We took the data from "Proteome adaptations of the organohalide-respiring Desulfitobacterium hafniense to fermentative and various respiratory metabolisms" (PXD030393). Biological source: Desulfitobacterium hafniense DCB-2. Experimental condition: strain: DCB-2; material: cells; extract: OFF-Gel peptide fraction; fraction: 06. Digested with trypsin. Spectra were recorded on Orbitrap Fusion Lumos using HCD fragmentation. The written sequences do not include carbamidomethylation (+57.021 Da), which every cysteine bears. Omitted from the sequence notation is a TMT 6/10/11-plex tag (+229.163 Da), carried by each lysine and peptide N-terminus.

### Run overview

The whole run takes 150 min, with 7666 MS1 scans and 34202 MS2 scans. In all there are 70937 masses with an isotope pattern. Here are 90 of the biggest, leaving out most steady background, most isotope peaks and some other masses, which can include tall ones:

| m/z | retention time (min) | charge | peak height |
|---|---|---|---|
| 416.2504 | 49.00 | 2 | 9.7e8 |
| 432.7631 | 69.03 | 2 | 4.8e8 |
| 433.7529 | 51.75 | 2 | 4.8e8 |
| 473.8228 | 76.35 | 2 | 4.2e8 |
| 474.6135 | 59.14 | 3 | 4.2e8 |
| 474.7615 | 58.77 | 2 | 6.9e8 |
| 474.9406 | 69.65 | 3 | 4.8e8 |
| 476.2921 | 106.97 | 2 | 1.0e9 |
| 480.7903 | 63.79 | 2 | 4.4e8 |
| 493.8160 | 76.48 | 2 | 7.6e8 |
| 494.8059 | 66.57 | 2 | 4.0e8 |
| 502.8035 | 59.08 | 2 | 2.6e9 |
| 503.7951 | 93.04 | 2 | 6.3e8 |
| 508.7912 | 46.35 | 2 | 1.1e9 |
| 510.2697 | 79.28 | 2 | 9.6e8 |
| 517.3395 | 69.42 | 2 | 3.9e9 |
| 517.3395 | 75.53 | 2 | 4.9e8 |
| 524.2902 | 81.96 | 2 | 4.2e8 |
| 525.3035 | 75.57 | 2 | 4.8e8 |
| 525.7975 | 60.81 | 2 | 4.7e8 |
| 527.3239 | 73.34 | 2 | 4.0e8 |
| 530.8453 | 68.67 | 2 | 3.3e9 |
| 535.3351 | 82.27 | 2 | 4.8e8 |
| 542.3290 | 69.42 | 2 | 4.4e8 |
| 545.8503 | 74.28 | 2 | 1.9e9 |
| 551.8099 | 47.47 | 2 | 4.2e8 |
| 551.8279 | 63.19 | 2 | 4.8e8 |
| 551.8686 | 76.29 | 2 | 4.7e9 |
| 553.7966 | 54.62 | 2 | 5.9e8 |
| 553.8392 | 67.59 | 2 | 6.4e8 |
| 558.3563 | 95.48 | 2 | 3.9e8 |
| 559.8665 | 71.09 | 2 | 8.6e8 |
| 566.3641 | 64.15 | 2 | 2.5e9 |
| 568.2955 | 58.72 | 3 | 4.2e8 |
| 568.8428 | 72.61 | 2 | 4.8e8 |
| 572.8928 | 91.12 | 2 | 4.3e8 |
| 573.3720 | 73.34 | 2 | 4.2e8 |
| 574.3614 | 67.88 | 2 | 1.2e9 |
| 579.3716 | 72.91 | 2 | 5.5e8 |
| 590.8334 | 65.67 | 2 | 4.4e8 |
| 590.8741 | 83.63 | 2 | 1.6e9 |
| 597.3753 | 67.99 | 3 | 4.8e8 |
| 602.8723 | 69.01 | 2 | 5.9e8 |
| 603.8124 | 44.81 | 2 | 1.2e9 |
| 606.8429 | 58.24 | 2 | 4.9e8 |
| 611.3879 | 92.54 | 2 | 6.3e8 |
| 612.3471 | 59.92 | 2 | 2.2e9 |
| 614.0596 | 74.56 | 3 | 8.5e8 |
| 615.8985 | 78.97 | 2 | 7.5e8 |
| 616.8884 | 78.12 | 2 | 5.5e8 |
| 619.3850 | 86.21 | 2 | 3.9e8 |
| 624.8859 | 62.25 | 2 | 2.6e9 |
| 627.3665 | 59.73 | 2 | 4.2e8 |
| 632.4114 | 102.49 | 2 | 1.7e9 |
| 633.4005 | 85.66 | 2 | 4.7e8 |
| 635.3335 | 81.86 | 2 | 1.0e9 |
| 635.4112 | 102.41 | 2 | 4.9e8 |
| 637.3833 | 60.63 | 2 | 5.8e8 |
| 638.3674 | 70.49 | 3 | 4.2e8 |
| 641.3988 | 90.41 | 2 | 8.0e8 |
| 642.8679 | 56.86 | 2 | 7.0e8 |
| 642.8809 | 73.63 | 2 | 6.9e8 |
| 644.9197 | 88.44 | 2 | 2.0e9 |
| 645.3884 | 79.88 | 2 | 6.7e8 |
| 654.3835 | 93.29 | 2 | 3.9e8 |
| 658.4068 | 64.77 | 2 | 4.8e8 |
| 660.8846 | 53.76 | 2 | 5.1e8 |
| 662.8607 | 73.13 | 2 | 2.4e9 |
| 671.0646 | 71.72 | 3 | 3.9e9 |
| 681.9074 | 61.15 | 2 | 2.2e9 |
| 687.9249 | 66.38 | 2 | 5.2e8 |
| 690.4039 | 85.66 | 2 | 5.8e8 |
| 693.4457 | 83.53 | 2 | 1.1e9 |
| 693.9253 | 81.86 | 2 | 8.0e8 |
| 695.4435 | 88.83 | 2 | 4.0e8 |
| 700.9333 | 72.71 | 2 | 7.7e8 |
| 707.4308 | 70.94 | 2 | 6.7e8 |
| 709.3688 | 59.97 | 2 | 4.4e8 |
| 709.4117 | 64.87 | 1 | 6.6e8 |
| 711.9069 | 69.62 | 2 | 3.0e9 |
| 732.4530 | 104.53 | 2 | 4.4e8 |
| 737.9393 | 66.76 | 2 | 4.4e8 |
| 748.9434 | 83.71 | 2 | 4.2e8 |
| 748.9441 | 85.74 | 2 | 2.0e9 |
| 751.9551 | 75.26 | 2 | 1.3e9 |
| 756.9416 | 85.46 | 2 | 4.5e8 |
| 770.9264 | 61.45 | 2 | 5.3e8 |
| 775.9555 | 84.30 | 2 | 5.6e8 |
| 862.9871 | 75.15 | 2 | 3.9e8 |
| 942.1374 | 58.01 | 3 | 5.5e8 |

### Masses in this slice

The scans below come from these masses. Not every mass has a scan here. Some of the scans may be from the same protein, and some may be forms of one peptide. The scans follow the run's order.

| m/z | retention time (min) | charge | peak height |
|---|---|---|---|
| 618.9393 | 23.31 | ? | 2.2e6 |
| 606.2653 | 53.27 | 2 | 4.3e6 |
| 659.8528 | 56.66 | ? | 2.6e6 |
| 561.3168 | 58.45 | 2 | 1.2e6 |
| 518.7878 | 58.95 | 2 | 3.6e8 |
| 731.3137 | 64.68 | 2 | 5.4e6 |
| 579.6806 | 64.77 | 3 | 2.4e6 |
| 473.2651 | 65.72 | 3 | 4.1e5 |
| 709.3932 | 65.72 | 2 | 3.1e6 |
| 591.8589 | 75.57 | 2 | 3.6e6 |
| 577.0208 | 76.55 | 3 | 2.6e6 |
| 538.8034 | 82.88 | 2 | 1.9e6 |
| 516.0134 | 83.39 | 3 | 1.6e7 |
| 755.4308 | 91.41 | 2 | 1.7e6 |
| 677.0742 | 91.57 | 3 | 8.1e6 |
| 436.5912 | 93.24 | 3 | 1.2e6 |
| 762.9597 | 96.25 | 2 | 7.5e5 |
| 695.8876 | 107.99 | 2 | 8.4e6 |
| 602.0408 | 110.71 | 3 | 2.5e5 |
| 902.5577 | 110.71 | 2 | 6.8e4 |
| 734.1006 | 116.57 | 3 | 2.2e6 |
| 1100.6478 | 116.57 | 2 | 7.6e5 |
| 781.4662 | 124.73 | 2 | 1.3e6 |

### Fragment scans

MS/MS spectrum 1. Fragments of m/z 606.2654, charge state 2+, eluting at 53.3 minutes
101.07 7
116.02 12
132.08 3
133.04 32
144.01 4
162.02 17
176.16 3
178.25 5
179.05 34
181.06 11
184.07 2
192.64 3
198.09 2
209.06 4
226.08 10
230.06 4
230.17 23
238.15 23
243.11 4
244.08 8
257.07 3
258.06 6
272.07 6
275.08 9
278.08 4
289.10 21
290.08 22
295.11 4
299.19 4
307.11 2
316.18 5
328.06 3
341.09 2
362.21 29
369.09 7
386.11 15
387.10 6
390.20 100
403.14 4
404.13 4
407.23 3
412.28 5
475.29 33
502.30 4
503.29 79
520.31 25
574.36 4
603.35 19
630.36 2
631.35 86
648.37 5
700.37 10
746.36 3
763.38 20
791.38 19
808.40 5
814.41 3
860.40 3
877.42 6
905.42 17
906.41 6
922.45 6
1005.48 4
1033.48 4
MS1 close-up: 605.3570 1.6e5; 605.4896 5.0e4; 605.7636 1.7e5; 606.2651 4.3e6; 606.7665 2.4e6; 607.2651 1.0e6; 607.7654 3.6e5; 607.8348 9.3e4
What each peak is: y1 = 179.05, y2 = 307.11, b1 = 390.20, b2 = 503.29, b3 = 631.35, b4 = 791.38, b5 = 905.42, b6 = 1033.48, y2-H2O = 289.10, y2-NH3 = 290.08, y3-H2O = 403.14, y3-NH3 = 404.13, a1 = 362.21, a2 = 475.29, a3 = 603.35, a4 = 763.38, a5 = 877.42, a6 = 1005.48, internal NQ = 243.11, internal CN = 275.08, immonium Q = 101.07, immonium C(cam) = 133.04, intact tag = 230.17
Best hit: CIQCNQC
Conf.: 0.99
Not ruled out: nothing close
From: Pyruvate:ferredoxin oxidoreductase (Dhaf_0054, B8FY18)

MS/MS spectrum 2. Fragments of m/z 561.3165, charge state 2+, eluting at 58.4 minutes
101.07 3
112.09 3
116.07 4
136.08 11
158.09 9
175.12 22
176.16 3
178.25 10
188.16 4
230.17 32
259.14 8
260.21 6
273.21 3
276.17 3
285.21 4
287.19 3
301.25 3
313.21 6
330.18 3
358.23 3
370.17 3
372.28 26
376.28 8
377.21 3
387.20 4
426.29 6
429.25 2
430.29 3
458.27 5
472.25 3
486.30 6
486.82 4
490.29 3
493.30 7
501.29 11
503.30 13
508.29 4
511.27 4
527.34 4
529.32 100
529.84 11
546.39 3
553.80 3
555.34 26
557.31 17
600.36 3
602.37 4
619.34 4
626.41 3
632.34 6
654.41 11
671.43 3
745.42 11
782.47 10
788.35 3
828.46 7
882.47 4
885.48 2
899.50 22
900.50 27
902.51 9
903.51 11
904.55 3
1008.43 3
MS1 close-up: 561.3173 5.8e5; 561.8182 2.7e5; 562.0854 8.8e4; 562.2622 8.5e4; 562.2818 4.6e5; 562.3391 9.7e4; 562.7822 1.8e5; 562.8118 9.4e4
What each peak is: y1 = 175.12, y2 = 276.17, y4 = 503.30, y5 = 632.34, y6 = 745.42, b1 = 377.21, b2 = 490.29, b3 = 619.34, y1-NH3 = 158.09, y2-NH3 = 259.14, b2-CH4SO = 426.29, b3-CH4SO = 555.34, b5-CH4SO = 782.47, p-CH4SO++ = 529.32, immonium R-NH3 = 112.09, intact tag = 230.17
Best hit: M[Oxidation]IELNTR
Conf.: 0.75
Not ruled out: nothing close
From: Molybdopterin oxidoreductase (Dhaf_2348, B8FTE5), if the peptide is right

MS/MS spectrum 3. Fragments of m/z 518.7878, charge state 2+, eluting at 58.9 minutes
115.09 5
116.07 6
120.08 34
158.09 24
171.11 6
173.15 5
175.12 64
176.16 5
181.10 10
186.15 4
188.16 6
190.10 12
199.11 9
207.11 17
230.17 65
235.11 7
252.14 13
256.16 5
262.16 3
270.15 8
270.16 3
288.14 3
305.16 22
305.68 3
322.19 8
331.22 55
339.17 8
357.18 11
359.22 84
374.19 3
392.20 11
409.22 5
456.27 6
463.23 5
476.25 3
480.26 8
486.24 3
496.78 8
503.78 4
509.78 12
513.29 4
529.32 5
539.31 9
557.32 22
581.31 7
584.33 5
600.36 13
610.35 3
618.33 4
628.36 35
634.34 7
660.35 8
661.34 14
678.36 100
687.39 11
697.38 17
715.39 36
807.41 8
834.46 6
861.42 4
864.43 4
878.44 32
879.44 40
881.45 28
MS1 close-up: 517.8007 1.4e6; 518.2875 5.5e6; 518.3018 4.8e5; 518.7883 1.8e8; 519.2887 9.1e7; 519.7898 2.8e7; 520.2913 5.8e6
What each peak is: y1 = 175.12, y2 = 322.19, y3 = 409.22, y4 = 480.26, y5 = 581.31, y6 = 678.36, b1 = 359.22, b2 = 456.27, b3 = 557.32, b4 = 628.36, b5 = 715.39, y1-NH3 = 158.09, y2-NH3 = 305.16, y3-NH3 = 392.20, y4-NH3 = 463.23, y6-H2O = 660.35, y6-NH3 = 661.34, b3-H2O = 539.31, b4-H2O = 610.35, b5-H2O = 697.38, a1 = 331.22, a3 = 529.32, a4 = 600.36, a5 = 687.39, p-H2O++ = 509.78, internal PT-CO = 171.11, internal PT-H2O = 181.10, internal PT = 199.11, internal SF-CO = 207.11, internal SF = 235.11, internal PTA-H2O = 252.14, internal PTA = 270.15, internal PTAS = 357.18, immonium F = 120.08, intact tag = 230.17
Best hit: EPTASFR
Conf.: 0.99
Not ruled out: nothing close
From: Pyruvate:ferredoxin oxidoreductase (Dhaf_0054, B8FY18)

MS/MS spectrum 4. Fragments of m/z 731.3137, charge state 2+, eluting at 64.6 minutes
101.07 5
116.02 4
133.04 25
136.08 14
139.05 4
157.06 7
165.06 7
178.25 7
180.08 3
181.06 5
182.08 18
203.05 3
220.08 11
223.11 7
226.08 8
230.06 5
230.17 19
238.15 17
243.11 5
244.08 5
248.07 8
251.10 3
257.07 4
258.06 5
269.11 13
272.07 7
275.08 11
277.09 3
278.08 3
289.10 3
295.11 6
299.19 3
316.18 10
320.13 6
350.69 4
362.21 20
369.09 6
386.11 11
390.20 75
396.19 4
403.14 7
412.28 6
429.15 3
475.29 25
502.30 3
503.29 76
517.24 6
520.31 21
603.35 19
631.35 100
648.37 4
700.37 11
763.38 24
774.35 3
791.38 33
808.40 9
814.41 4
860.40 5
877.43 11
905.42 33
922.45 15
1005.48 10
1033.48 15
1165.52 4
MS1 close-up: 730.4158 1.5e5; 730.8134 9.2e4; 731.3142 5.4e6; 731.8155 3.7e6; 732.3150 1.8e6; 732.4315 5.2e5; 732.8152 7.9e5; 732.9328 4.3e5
Against scan 1, the neutral mass is about 250.10 Da heavier. Recurring here: scan 1's b1, b2, b3, b4, b5 and b6. Shifted by that mass: that scan's y1 to 429.15 (y3 here).
What each peak is: y1 = 182.08, y2 = 269.11, y3 = 429.15, b1 = 390.20, b2 = 503.29, b3 = 631.35, b4 = 791.38, b5 = 905.42, b6 = 1033.48, y2-H2O = 251.10, b4-NH3 = 774.35, a1 = 362.21, a2 = 475.29, a3 = 603.35, a4 = 763.38, a5 = 877.43, a6 = 1005.48, internal CS-CO = 220.08, internal CS-H2O = 230.06, internal NQ = 243.11, internal CS = 248.07, internal CN = 275.08, internal QC = 289.10, internal QCN = 403.14, immonium Q = 101.07, immonium C(cam) = 133.04, immonium Y = 136.08, intact tag = 230.17
Best hit: CIQCNQCSY
Conf.: 0.99
Not ruled out: nothing close
From: Pyruvate:ferredoxin oxidoreductase (Dhaf_0054, B8FY18)

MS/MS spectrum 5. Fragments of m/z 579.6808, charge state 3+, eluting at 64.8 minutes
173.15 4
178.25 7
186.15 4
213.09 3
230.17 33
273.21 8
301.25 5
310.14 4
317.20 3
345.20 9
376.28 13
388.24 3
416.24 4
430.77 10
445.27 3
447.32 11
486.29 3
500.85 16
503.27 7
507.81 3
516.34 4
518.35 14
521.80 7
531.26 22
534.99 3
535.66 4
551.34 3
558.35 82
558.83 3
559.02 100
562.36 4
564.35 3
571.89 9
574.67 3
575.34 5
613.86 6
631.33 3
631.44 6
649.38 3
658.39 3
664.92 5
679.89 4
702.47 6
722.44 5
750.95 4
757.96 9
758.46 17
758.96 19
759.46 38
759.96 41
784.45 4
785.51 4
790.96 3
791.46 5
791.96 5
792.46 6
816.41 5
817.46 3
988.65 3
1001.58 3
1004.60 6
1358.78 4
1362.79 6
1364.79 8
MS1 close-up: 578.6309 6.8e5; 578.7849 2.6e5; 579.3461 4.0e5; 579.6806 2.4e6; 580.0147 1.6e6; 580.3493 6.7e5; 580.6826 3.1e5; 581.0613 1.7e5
What each peak is: y1 = 376.28, y2 = 447.32, y3 = 518.35, y4 = 631.44, y5 = 702.47, b1 = 345.20, b2 = 416.24, b3 = 531.26, y6-CH4SO = 785.51, a1 = 317.20, a2 = 388.24, a3 = 503.27, p-CH4SO+++ = 558.35, intact tag = 230.17
Best hit: DADKM[Oxidation]ALAAK
Conf.: 0.99
Not ruled out: nothing close
From: FAD linked oxidase domain protein (Dhaf_4383, B8FVI6)

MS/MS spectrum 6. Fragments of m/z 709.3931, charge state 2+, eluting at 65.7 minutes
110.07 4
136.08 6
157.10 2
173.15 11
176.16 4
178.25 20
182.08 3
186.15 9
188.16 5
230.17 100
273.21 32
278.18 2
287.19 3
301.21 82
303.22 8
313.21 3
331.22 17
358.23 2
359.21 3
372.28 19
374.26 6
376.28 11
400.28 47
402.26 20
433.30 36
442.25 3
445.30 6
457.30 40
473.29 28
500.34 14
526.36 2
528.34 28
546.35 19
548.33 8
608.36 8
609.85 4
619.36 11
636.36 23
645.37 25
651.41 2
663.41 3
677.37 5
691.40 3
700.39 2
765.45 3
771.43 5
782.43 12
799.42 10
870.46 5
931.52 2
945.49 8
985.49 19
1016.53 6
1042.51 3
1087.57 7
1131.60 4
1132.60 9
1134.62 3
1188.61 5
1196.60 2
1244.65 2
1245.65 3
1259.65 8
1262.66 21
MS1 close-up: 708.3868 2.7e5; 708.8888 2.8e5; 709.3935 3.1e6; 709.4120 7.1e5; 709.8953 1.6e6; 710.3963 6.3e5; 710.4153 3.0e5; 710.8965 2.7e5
What each peak is: y1 = 376.28, y2 = 433.30, y3 = 548.33, y4 = 619.36, y5 = 782.43, y6 = 945.49, y7 = 1016.53, y8 = 1087.57, b1 = 331.22, b2 = 402.26, b3 = 473.29, b4 = 636.36, b5 = 799.42, b6 = 870.46, b7 = 985.49, b8 = 1042.51, a1 = 303.22, a2 = 374.26, a3 = 445.30, a4 = 608.36, a5 = 771.43, p-H2O++ = 700.39, immonium Y = 136.08, intact tag = 230.17
Best hit: TAAYYADGK
Conf.: 0.99
Not ruled out: nothing close
From: Fumarate reductase/succinate dehydrogenase flavoprotein domain protein (Dhaf_2507, B8FUC1)

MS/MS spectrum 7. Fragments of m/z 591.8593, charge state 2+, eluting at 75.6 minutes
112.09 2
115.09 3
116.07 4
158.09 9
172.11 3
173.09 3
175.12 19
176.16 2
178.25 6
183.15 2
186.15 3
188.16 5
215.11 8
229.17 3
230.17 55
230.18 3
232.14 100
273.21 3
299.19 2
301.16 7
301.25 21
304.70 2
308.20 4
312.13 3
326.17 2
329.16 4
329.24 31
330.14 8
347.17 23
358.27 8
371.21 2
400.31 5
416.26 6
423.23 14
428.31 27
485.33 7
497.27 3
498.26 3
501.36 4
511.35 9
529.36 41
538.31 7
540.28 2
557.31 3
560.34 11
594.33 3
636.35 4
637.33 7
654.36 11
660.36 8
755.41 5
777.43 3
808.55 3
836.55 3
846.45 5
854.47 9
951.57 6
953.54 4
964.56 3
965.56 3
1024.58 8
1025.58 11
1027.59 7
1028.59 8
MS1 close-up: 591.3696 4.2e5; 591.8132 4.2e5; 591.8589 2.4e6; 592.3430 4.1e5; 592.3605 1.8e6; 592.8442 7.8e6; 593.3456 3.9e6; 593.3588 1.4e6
What each peak is: y1 = 175.12, y2 = 232.14, y3 = 347.17, y5 = 557.31, y6 = 654.36, y7 = 755.41, y8 = 854.47, b1 = 329.24, b2 = 428.31, b3 = 529.36, b6 = 836.55, b7 = 951.57, y1-NH3 = 158.09, y2-NH3 = 215.11, y3-H2O = 329.16, y3-NH3 = 330.14, y5-NH3 = 540.28, y6-NH3 = 637.33, b3-H2O = 511.35, a1 = 301.25, a2 = 400.31, a3 = 501.36, a6 = 808.55, internal PPL = 308.20, internal PLN[Deamidated] = 326.17, internal PPLN[Deamidated] = 423.23, immonium R-NH3 = 112.09, intact tag = 230.17
Best hit: VVTPPLN[Deamidated]GR
Conf.: 0.99
Not ruled out: nothing close
From: D-amino-acid transaminase (Dhaf_4429, B8FVN2)

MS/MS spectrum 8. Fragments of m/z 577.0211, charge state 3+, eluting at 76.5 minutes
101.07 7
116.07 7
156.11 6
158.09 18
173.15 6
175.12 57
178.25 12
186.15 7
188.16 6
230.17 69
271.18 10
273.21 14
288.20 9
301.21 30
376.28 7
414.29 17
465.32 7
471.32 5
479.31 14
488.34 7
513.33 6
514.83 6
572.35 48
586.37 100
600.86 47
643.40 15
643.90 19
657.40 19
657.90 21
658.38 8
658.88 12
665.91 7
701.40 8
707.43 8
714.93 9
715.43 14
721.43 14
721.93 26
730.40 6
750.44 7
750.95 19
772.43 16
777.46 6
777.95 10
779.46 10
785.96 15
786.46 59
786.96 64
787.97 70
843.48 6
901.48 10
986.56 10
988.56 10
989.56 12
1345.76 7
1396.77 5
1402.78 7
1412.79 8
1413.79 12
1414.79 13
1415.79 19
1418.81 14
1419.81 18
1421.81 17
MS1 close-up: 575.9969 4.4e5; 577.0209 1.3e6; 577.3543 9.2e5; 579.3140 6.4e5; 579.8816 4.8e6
What each peak is: y1 = 175.12, y2 = 288.20, y5 = 586.37, y6 = 701.40, y7 = 772.43, y8 = 901.48, y10++ = 658.38, y11++ = 714.93, b1 = 301.21, b2 = 414.29, b3 = 471.32, b5++ = 479.31, b6++ = 514.83, b7++ = 572.35, b8++ = 600.86, b9++ = 657.40, b10++ = 721.43, y1-NH3 = 158.09, y2-NH3 = 271.18, a1 = 273.21, immonium Q = 101.07, intact tag = 230.17, b9++ 13C = 657.90, y10++ 13C = 658.88, y11++ 13C = 715.43
Best hit: ALGKEADGLQLR
Conf.: 0.99
Not ruled out: nothing close
From: Pyruvate:ferredoxin oxidoreductase (Dhaf_0054, B8FY18)

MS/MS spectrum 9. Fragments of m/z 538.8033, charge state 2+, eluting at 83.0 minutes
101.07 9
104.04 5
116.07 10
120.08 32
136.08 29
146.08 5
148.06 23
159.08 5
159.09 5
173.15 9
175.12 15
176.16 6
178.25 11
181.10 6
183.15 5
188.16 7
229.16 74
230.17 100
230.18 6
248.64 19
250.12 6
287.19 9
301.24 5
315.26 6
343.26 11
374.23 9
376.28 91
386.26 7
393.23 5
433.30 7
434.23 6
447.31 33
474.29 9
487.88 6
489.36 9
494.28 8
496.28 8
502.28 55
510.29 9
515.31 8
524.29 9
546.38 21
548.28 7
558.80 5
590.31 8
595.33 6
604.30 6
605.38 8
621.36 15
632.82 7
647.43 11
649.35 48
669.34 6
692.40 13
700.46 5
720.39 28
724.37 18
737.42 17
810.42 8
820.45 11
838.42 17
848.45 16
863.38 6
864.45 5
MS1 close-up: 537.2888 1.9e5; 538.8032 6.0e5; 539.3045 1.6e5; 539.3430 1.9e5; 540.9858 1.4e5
What each peak is: y2 = 229.16, b1 = 287.19, b2 = 374.23, b3 = 502.28, b4 = 649.35, b5 = 720.39, b6 = 848.45, a3 = 474.29, a4 = 621.36, a5 = 692.40, a6 = 820.45, immonium Q = 101.07, immonium F = 120.08, intact tag = 230.17
Best hit: GSQFAQPL
Conf.: 0.98
Not ruled out: nothing close
From: Pyruvate:ferredoxin oxidoreductase (Dhaf_0054, B8FY18)

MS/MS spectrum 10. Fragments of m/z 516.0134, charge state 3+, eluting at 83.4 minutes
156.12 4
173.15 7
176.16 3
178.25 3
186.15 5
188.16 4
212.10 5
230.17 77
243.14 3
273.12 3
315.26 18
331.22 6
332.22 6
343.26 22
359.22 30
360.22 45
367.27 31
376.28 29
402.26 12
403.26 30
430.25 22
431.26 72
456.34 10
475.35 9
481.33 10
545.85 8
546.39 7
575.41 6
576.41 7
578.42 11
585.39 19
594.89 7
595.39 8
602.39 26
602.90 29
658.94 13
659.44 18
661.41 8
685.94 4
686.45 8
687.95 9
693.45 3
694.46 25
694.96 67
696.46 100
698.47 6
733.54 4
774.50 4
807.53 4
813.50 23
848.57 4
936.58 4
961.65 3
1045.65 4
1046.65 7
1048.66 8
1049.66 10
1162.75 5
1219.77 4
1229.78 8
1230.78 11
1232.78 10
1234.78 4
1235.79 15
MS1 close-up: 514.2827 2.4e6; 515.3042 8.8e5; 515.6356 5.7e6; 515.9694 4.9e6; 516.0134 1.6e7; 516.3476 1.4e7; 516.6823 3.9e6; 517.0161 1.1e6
What each peak is: y1 = 376.28, y2 = 733.54, y2++ = 367.27, y3 = 848.57, y4 = 961.65, y4++ = 481.33, y5++ = 545.85, y6++ = 602.39, b1 = 343.26, b2 = 456.34, b3 = 585.39, b4 = 698.47, b5 = 813.50, a1 = 315.26, intact tag = 230.17, y6++ 13C = 602.90
Best hit: ILEIDKK
Conf.: 0.99
Not ruled out: nothing close
From: FAD linked oxidase domain protein (Dhaf_4383, B8FVI6)

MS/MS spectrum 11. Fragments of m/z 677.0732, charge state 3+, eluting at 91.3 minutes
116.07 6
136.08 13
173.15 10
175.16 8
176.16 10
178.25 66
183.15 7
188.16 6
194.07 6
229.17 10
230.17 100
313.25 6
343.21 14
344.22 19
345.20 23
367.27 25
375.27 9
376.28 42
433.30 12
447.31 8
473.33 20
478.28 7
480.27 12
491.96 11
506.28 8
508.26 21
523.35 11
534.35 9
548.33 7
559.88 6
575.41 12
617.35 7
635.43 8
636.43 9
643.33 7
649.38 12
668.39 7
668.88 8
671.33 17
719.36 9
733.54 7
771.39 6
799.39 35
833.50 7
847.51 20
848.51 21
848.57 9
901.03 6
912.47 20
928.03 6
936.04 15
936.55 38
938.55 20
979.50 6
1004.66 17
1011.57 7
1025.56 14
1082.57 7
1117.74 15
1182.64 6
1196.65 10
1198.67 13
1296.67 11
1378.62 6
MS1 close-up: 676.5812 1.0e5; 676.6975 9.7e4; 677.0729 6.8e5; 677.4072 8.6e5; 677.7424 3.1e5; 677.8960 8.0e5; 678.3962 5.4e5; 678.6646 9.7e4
What each peak is: y1 = 376.28, y2 = 733.54, y2++ = 367.27, y3 = 848.57, y5 = 1004.66, y6 = 1117.74, b1 = 345.20, b2 = 508.26, b3 = 671.33, b4 = 799.39, b5 = 912.47, b6 = 1025.56, b7 = 1082.57, b9 = 1296.67, a2 = 480.27, a3 = 643.33, a4 = 771.39, immonium Y = 136.08, intact tag = 230.17
Best hit: DYYQILGVDKK
Conf.: 0.99
Not ruled out: nothing close
From: Chaperone DnaJ domain protein (Dhaf_2533, B8FUE6)

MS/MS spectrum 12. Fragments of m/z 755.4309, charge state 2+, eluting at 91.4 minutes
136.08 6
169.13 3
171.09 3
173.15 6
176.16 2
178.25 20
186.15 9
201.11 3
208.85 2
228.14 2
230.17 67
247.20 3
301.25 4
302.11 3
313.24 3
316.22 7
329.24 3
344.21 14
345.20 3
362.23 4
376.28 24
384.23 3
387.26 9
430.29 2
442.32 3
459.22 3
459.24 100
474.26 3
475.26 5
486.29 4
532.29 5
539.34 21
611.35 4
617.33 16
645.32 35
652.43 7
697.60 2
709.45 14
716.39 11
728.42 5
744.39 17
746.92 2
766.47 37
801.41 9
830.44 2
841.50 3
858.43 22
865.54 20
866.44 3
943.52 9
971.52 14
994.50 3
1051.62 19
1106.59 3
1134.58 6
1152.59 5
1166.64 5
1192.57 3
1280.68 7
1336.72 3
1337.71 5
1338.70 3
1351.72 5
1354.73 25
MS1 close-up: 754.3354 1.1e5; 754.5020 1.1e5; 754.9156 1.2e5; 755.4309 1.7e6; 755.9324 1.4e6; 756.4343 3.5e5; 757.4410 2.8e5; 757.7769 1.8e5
What each peak is: y1 = 376.28, y2 = 539.34, y3 = 652.43, y4 = 709.45, y5 = 766.47, y6 = 865.54, y7 = 1051.62, y8 = 1166.64, b1 = 344.21, b2 = 459.24, b3 = 645.32, b4 = 744.39, b5 = 801.41, b6 = 858.43, b7 = 971.52, b8 = 1134.58, a1 = 316.22, a3 = 617.33, a4 = 716.39, a6 = 830.44, a7 = 943.52, a8 = 1106.59, p-NH3++ = 746.92, internal GGL = 228.14, internal DW = 302.11, immonium Y = 136.08, intact tag = 230.17
Best hit: NDWVGGLYK
Conf.: 0.99
Not ruled out: nothing close
From: Fumarate reductase/succinate dehydrogenase flavoprotein domain protein (Dhaf_2507, B8FUC1)

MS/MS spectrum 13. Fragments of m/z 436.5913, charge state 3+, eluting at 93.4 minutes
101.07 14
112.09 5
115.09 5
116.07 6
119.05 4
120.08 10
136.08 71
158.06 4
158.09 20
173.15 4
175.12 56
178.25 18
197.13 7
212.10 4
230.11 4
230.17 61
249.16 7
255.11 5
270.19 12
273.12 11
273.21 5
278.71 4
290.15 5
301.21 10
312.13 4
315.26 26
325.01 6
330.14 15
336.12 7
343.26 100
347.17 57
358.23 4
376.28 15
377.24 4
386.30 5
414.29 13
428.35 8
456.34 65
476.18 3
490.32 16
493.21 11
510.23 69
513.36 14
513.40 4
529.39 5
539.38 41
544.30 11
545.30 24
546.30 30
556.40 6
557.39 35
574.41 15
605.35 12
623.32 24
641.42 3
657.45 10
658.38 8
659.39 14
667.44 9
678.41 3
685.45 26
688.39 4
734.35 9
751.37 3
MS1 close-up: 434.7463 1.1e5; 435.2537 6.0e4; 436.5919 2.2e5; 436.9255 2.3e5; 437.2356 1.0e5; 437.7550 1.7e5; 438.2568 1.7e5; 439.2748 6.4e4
What each peak is: y1 = 175.12, y2 = 290.15, y3 = 347.17, y4 = 510.23, y5 = 623.32, y6 = 751.37, b1 = 343.26, b2 = 456.34, b3 = 557.39, b4 = 685.45, y1-NH3 = 158.09, y2-NH3 = 273.12, y3-NH3 = 330.14, y4-NH3 = 493.21, y6-NH3 = 734.35, b3-H2O = 539.38, b4-H2O = 667.44, a1 = 315.26, a2 = 428.35, a3 = 529.39, a4 = 657.45, internal TQ-H2O = 212.10, internal TQ = 230.11, internal YGD = 336.12, immonium Q = 101.07, immonium R-NH3 = 112.09, immonium Y = 136.08, intact tag = 230.17
Best hit: LLTQLYGDR
Conf.: 0.75
Not ruled out: LITQLYGDR (confidence 0.25)
I/L variants: identical fragment masses.
From: Pyruvate:ferredoxin oxidoreductase (Dhaf_0054, B8FY18)

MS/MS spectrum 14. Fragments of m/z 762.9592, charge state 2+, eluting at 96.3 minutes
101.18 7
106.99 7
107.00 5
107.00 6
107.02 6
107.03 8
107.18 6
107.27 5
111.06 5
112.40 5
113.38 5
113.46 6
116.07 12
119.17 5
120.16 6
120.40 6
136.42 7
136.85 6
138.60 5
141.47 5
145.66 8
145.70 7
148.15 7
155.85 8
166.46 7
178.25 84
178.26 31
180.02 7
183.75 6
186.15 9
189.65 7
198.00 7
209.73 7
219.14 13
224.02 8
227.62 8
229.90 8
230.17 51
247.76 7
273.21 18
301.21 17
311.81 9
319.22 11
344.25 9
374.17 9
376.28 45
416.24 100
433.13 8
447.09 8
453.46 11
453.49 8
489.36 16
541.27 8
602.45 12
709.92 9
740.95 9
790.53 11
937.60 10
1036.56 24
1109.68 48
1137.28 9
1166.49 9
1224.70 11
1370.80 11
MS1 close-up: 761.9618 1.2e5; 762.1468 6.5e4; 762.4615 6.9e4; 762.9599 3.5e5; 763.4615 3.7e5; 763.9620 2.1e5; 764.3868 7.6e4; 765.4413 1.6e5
What each peak is: y1 = 376.28, y2 = 489.36, y3 = 602.45, y5 = 790.53, y6 = 937.60, y8 = 1109.68, y9 = 1224.70, b1 = 301.21, b2 = 416.24, b8 = 1036.56, a1 = 273.21, intact tag = 230.17
Best hit: AN[Deamidated]ATFSTLIK
Conf.: 0.99
Not ruled out: nothing close
From: FAD linked oxidase domain protein (Dhaf_4383, B8FVI6)

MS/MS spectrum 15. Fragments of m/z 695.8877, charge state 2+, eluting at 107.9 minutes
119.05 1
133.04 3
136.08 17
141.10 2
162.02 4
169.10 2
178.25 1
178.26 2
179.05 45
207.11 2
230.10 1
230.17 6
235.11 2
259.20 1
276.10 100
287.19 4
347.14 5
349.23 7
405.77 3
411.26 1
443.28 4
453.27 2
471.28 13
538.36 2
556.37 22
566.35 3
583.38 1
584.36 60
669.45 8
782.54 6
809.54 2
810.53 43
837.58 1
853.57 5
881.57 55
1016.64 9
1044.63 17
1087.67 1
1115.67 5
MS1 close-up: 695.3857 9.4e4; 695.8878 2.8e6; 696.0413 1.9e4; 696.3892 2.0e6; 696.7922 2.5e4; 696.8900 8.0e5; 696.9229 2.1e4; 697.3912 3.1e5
What each peak is: y1 = 179.05, y2 = 276.10, y3 = 347.14, b1 = 287.19, b3 = 471.28, b4 = 584.36, b6 = 810.53, b7 = 881.57, b8 = 1044.63, b9 = 1115.67, b3-H2O = 453.27, b4-H2O = 566.35, a1 = 259.20, a3 = 443.28, a4 = 556.37, a6 = 782.54, a7 = 853.57, a8 = 1016.64, a9 = 1087.67, internal AP-CO = 141.10, internal AP = 169.10, internal AY-CO = 207.11, internal AY = 235.11, internal PSII = 411.26, immonium C(cam) = 133.04, immonium Y = 136.08, intact tag = 230.17
Best hit: GPSIIIAYAPC
Conf.: 0.99
Not ruled out: nothing close
From: Pyruvate:ferredoxin oxidoreductase (Dhaf_0054, B8FY18)

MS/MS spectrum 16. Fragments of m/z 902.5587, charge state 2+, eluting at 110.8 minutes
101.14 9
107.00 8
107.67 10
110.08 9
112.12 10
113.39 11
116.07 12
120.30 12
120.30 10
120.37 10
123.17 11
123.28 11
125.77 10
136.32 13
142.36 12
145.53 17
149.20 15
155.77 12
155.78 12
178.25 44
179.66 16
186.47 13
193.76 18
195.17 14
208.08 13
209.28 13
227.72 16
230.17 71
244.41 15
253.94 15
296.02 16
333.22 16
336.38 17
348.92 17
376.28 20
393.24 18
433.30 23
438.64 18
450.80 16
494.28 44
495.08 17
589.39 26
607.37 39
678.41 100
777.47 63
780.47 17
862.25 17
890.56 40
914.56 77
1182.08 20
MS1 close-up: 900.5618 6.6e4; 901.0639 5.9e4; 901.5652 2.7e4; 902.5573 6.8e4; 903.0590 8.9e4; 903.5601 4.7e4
What each peak is: y1 = 376.28, y2 = 433.30, y4 = 589.39, y7 = 914.56, b1 = 393.24, b2 = 494.28, b3 = 607.37, b4 = 678.41, b5 = 777.47, b6 = 890.56, intact tag = 230.17
Best hit: YTIAVIPLDGVGK
Conf.: 0.99
Not ruled out: nothing close
From: Isocitrate/isopropylmalate dehydrogenase (Dhaf_1796, B8FQF2)

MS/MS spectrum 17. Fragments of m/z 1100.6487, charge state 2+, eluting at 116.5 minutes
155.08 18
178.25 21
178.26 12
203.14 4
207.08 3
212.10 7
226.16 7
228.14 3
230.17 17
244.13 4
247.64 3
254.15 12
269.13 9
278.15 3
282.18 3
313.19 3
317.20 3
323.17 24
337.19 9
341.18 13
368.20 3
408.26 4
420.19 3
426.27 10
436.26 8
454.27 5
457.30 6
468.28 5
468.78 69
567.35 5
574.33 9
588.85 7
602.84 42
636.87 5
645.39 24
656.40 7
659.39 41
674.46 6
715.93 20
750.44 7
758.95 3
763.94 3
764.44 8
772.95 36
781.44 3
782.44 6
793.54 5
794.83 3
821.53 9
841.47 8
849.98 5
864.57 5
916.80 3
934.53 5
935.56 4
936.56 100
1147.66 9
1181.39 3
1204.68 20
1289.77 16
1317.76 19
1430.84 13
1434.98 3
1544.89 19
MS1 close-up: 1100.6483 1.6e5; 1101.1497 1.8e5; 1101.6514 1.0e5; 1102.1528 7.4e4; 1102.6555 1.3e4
What each peak is: y2 = 203.14, y7 = 656.40, b1 = 317.20, b2 = 674.46, b3 = 821.53, b4 = 936.56, b6 = 1147.66, b7 = 1204.68, b8 = 1317.76, b8++ = 659.39, b9 = 1430.84, b9++ = 715.93, b10 = 1544.89, b10++ = 772.95, b12++ = 849.98, b10-H2O++ = 763.94, b10-NH3++ = 764.44, b12-NH3++ = 841.47, b14-NH3++ = 934.53, a3 = 793.54, a8 = 1289.77, internal PG = 155.08, internal PN = 212.10, internal LN = 228.14, internal GVS = 244.13, internal PGV = 254.15, internal PNG = 269.13, internal PGVS = 341.18, internal NPGV = 368.20, internal PGVSL = 454.27, internal PGVSLL = 567.35, intact tag = 230.17
Best hit: SKFDPNGILNPGVSLLA
Conf.: 0.99
Not ruled out: nothing close
From: FAD linked oxidase domain protein (Dhaf_4383, B8FVI6)

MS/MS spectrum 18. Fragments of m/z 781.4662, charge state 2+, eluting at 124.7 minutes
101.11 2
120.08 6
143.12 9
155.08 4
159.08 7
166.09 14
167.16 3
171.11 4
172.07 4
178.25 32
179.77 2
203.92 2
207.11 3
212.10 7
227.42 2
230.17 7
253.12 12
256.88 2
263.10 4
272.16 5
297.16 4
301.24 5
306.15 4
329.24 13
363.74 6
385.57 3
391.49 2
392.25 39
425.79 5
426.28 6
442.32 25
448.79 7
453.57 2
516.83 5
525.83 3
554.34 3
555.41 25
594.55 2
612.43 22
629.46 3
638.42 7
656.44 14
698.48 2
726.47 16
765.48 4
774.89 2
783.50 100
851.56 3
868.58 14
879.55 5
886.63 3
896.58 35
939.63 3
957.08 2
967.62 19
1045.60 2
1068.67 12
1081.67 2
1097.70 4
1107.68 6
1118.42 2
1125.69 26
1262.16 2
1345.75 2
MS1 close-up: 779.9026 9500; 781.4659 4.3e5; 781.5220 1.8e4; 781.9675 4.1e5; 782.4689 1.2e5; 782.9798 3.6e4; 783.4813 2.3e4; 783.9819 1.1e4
What each peak is: y1 = 166.09, y2 = 253.12, b1 = 329.24, b2 = 442.32, b3 = 555.41, b4 = 612.43, b5 = 726.47, b6 = 783.50, b7 = 896.58, b8 = 967.62, b9 = 1068.67, b10 = 1125.69, y3-H2O = 306.15, b6-H2O = 765.48, b7-NH3 = 879.55, b10-H2O = 1107.68, a1 = 301.24, a5 = 698.48, a7 = 868.58, a8 = 939.63, a10 = 1097.70, internal LG-CO = 143.12, internal TG = 159.08, internal LG = 171.11, internal GN = 172.07, internal TGI = 272.16, immonium F = 120.08, intact tag = 230.17
Best hit: VLLGNGLATGIASF
Conf.: 0.99
Not ruled out: nothing close
From: Uracil-xanthine permease (Dhaf_3856, B8FS84)

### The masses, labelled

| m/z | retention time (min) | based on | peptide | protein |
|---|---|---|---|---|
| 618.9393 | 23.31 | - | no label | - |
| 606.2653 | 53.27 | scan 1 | CIQCNQC | Pyruvate:ferredoxin oxidoreductase (B8FY18) |
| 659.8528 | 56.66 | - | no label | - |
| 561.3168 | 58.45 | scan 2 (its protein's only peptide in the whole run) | M[Oxidation]IELNTR (uncertain) | Molybdopterin oxidoreductase (B8FTE5), if the peptide is right (rests on one peptide) |
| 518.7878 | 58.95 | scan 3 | EPTASFR | Pyruvate:ferredoxin oxidoreductase (B8FY18) |
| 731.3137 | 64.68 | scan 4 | CIQCNQCSY | Pyruvate:ferredoxin oxidoreductase (B8FY18) |
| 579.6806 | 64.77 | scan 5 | DADKM[Oxidation]ALAAK | FAD linked oxidase domain protein (B8FVI6) |
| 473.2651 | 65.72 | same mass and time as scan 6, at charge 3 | TAAYYADGK | Fumarate reductase/succinate dehydrogenase flavoprotein domain protein (B8FUC1) |
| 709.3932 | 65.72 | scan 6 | TAAYYADGK | Fumarate reductase/succinate dehydrogenase flavoprotein domain protein (B8FUC1) |
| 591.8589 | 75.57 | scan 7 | VVTPPLN[Deamidated]GR | D-amino-acid transaminase (B8FVN2) |
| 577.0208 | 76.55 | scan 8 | ALGKEADGLQLR | Pyruvate:ferredoxin oxidoreductase (B8FY18) |
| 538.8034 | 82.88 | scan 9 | GSQFAQPL | Pyruvate:ferredoxin oxidoreductase (B8FY18) |
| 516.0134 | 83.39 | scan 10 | ILEIDKK | FAD linked oxidase domain protein (B8FVI6) |
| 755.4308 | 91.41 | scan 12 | NDWVGGLYK | Fumarate reductase/succinate dehydrogenase flavoprotein domain protein (B8FUC1) |
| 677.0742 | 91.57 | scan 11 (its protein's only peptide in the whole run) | DYYQILGVDKK | Chaperone DnaJ domain protein (B8FUE6) (rests on one peptide) |
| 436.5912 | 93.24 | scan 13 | LLTQLYGDR (I or L uncertain) | Pyruvate:ferredoxin oxidoreductase (B8FY18) |
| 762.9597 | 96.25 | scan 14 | AN[Deamidated]ATFSTLIK | FAD linked oxidase domain protein (B8FVI6) |
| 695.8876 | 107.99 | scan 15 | GPSIIIAYAPC | Pyruvate:ferredoxin oxidoreductase (B8FY18) |
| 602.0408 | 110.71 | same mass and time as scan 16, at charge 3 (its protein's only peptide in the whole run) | YTIAVIPLDGVGK | Isocitrate/isopropylmalate dehydrogenase (B8FQF2) (rests on one peptide) |
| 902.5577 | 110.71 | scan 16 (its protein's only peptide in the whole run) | YTIAVIPLDGVGK | Isocitrate/isopropylmalate dehydrogenase (B8FQF2) (rests on one peptide) |
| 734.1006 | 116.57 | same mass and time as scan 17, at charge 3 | SKFDPNGILNPGVSLLA | FAD linked oxidase domain protein (B8FVI6) |
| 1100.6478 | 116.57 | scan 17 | SKFDPNGILNPGVSLLA | FAD linked oxidase domain protein (B8FVI6) |
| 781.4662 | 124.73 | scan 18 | VLLGNGLATGIASF | Uracil-xanthine permease (B8FS84) |

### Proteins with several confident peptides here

- Scans 1, 3, 4, 8, 9, 13 and 15: 7 peptides of Pyruvate:ferredoxin oxidoreductase (Dhaf_0054, B8FY18). These scans cover residues 691-699, 728-739, 800-807, 825-833, 1065-1075 and 1123-1129 of its 1176 residues.
- Scans 5, 10, 14 and 17: 4 peptides of FAD linked oxidase domain protein (Dhaf_4383, B8FVI6). These scans cover residues 86-92, 222-231, 362-371 and 414-430 of its 430 residues.
- Scans 6 and 12: 2 peptides of Fumarate reductase/succinate dehydrogenase flavoprotein domain protein (Dhaf_2507, B8FUC1). These scans cover residues 100-108 and 350-358 of its 602 residues.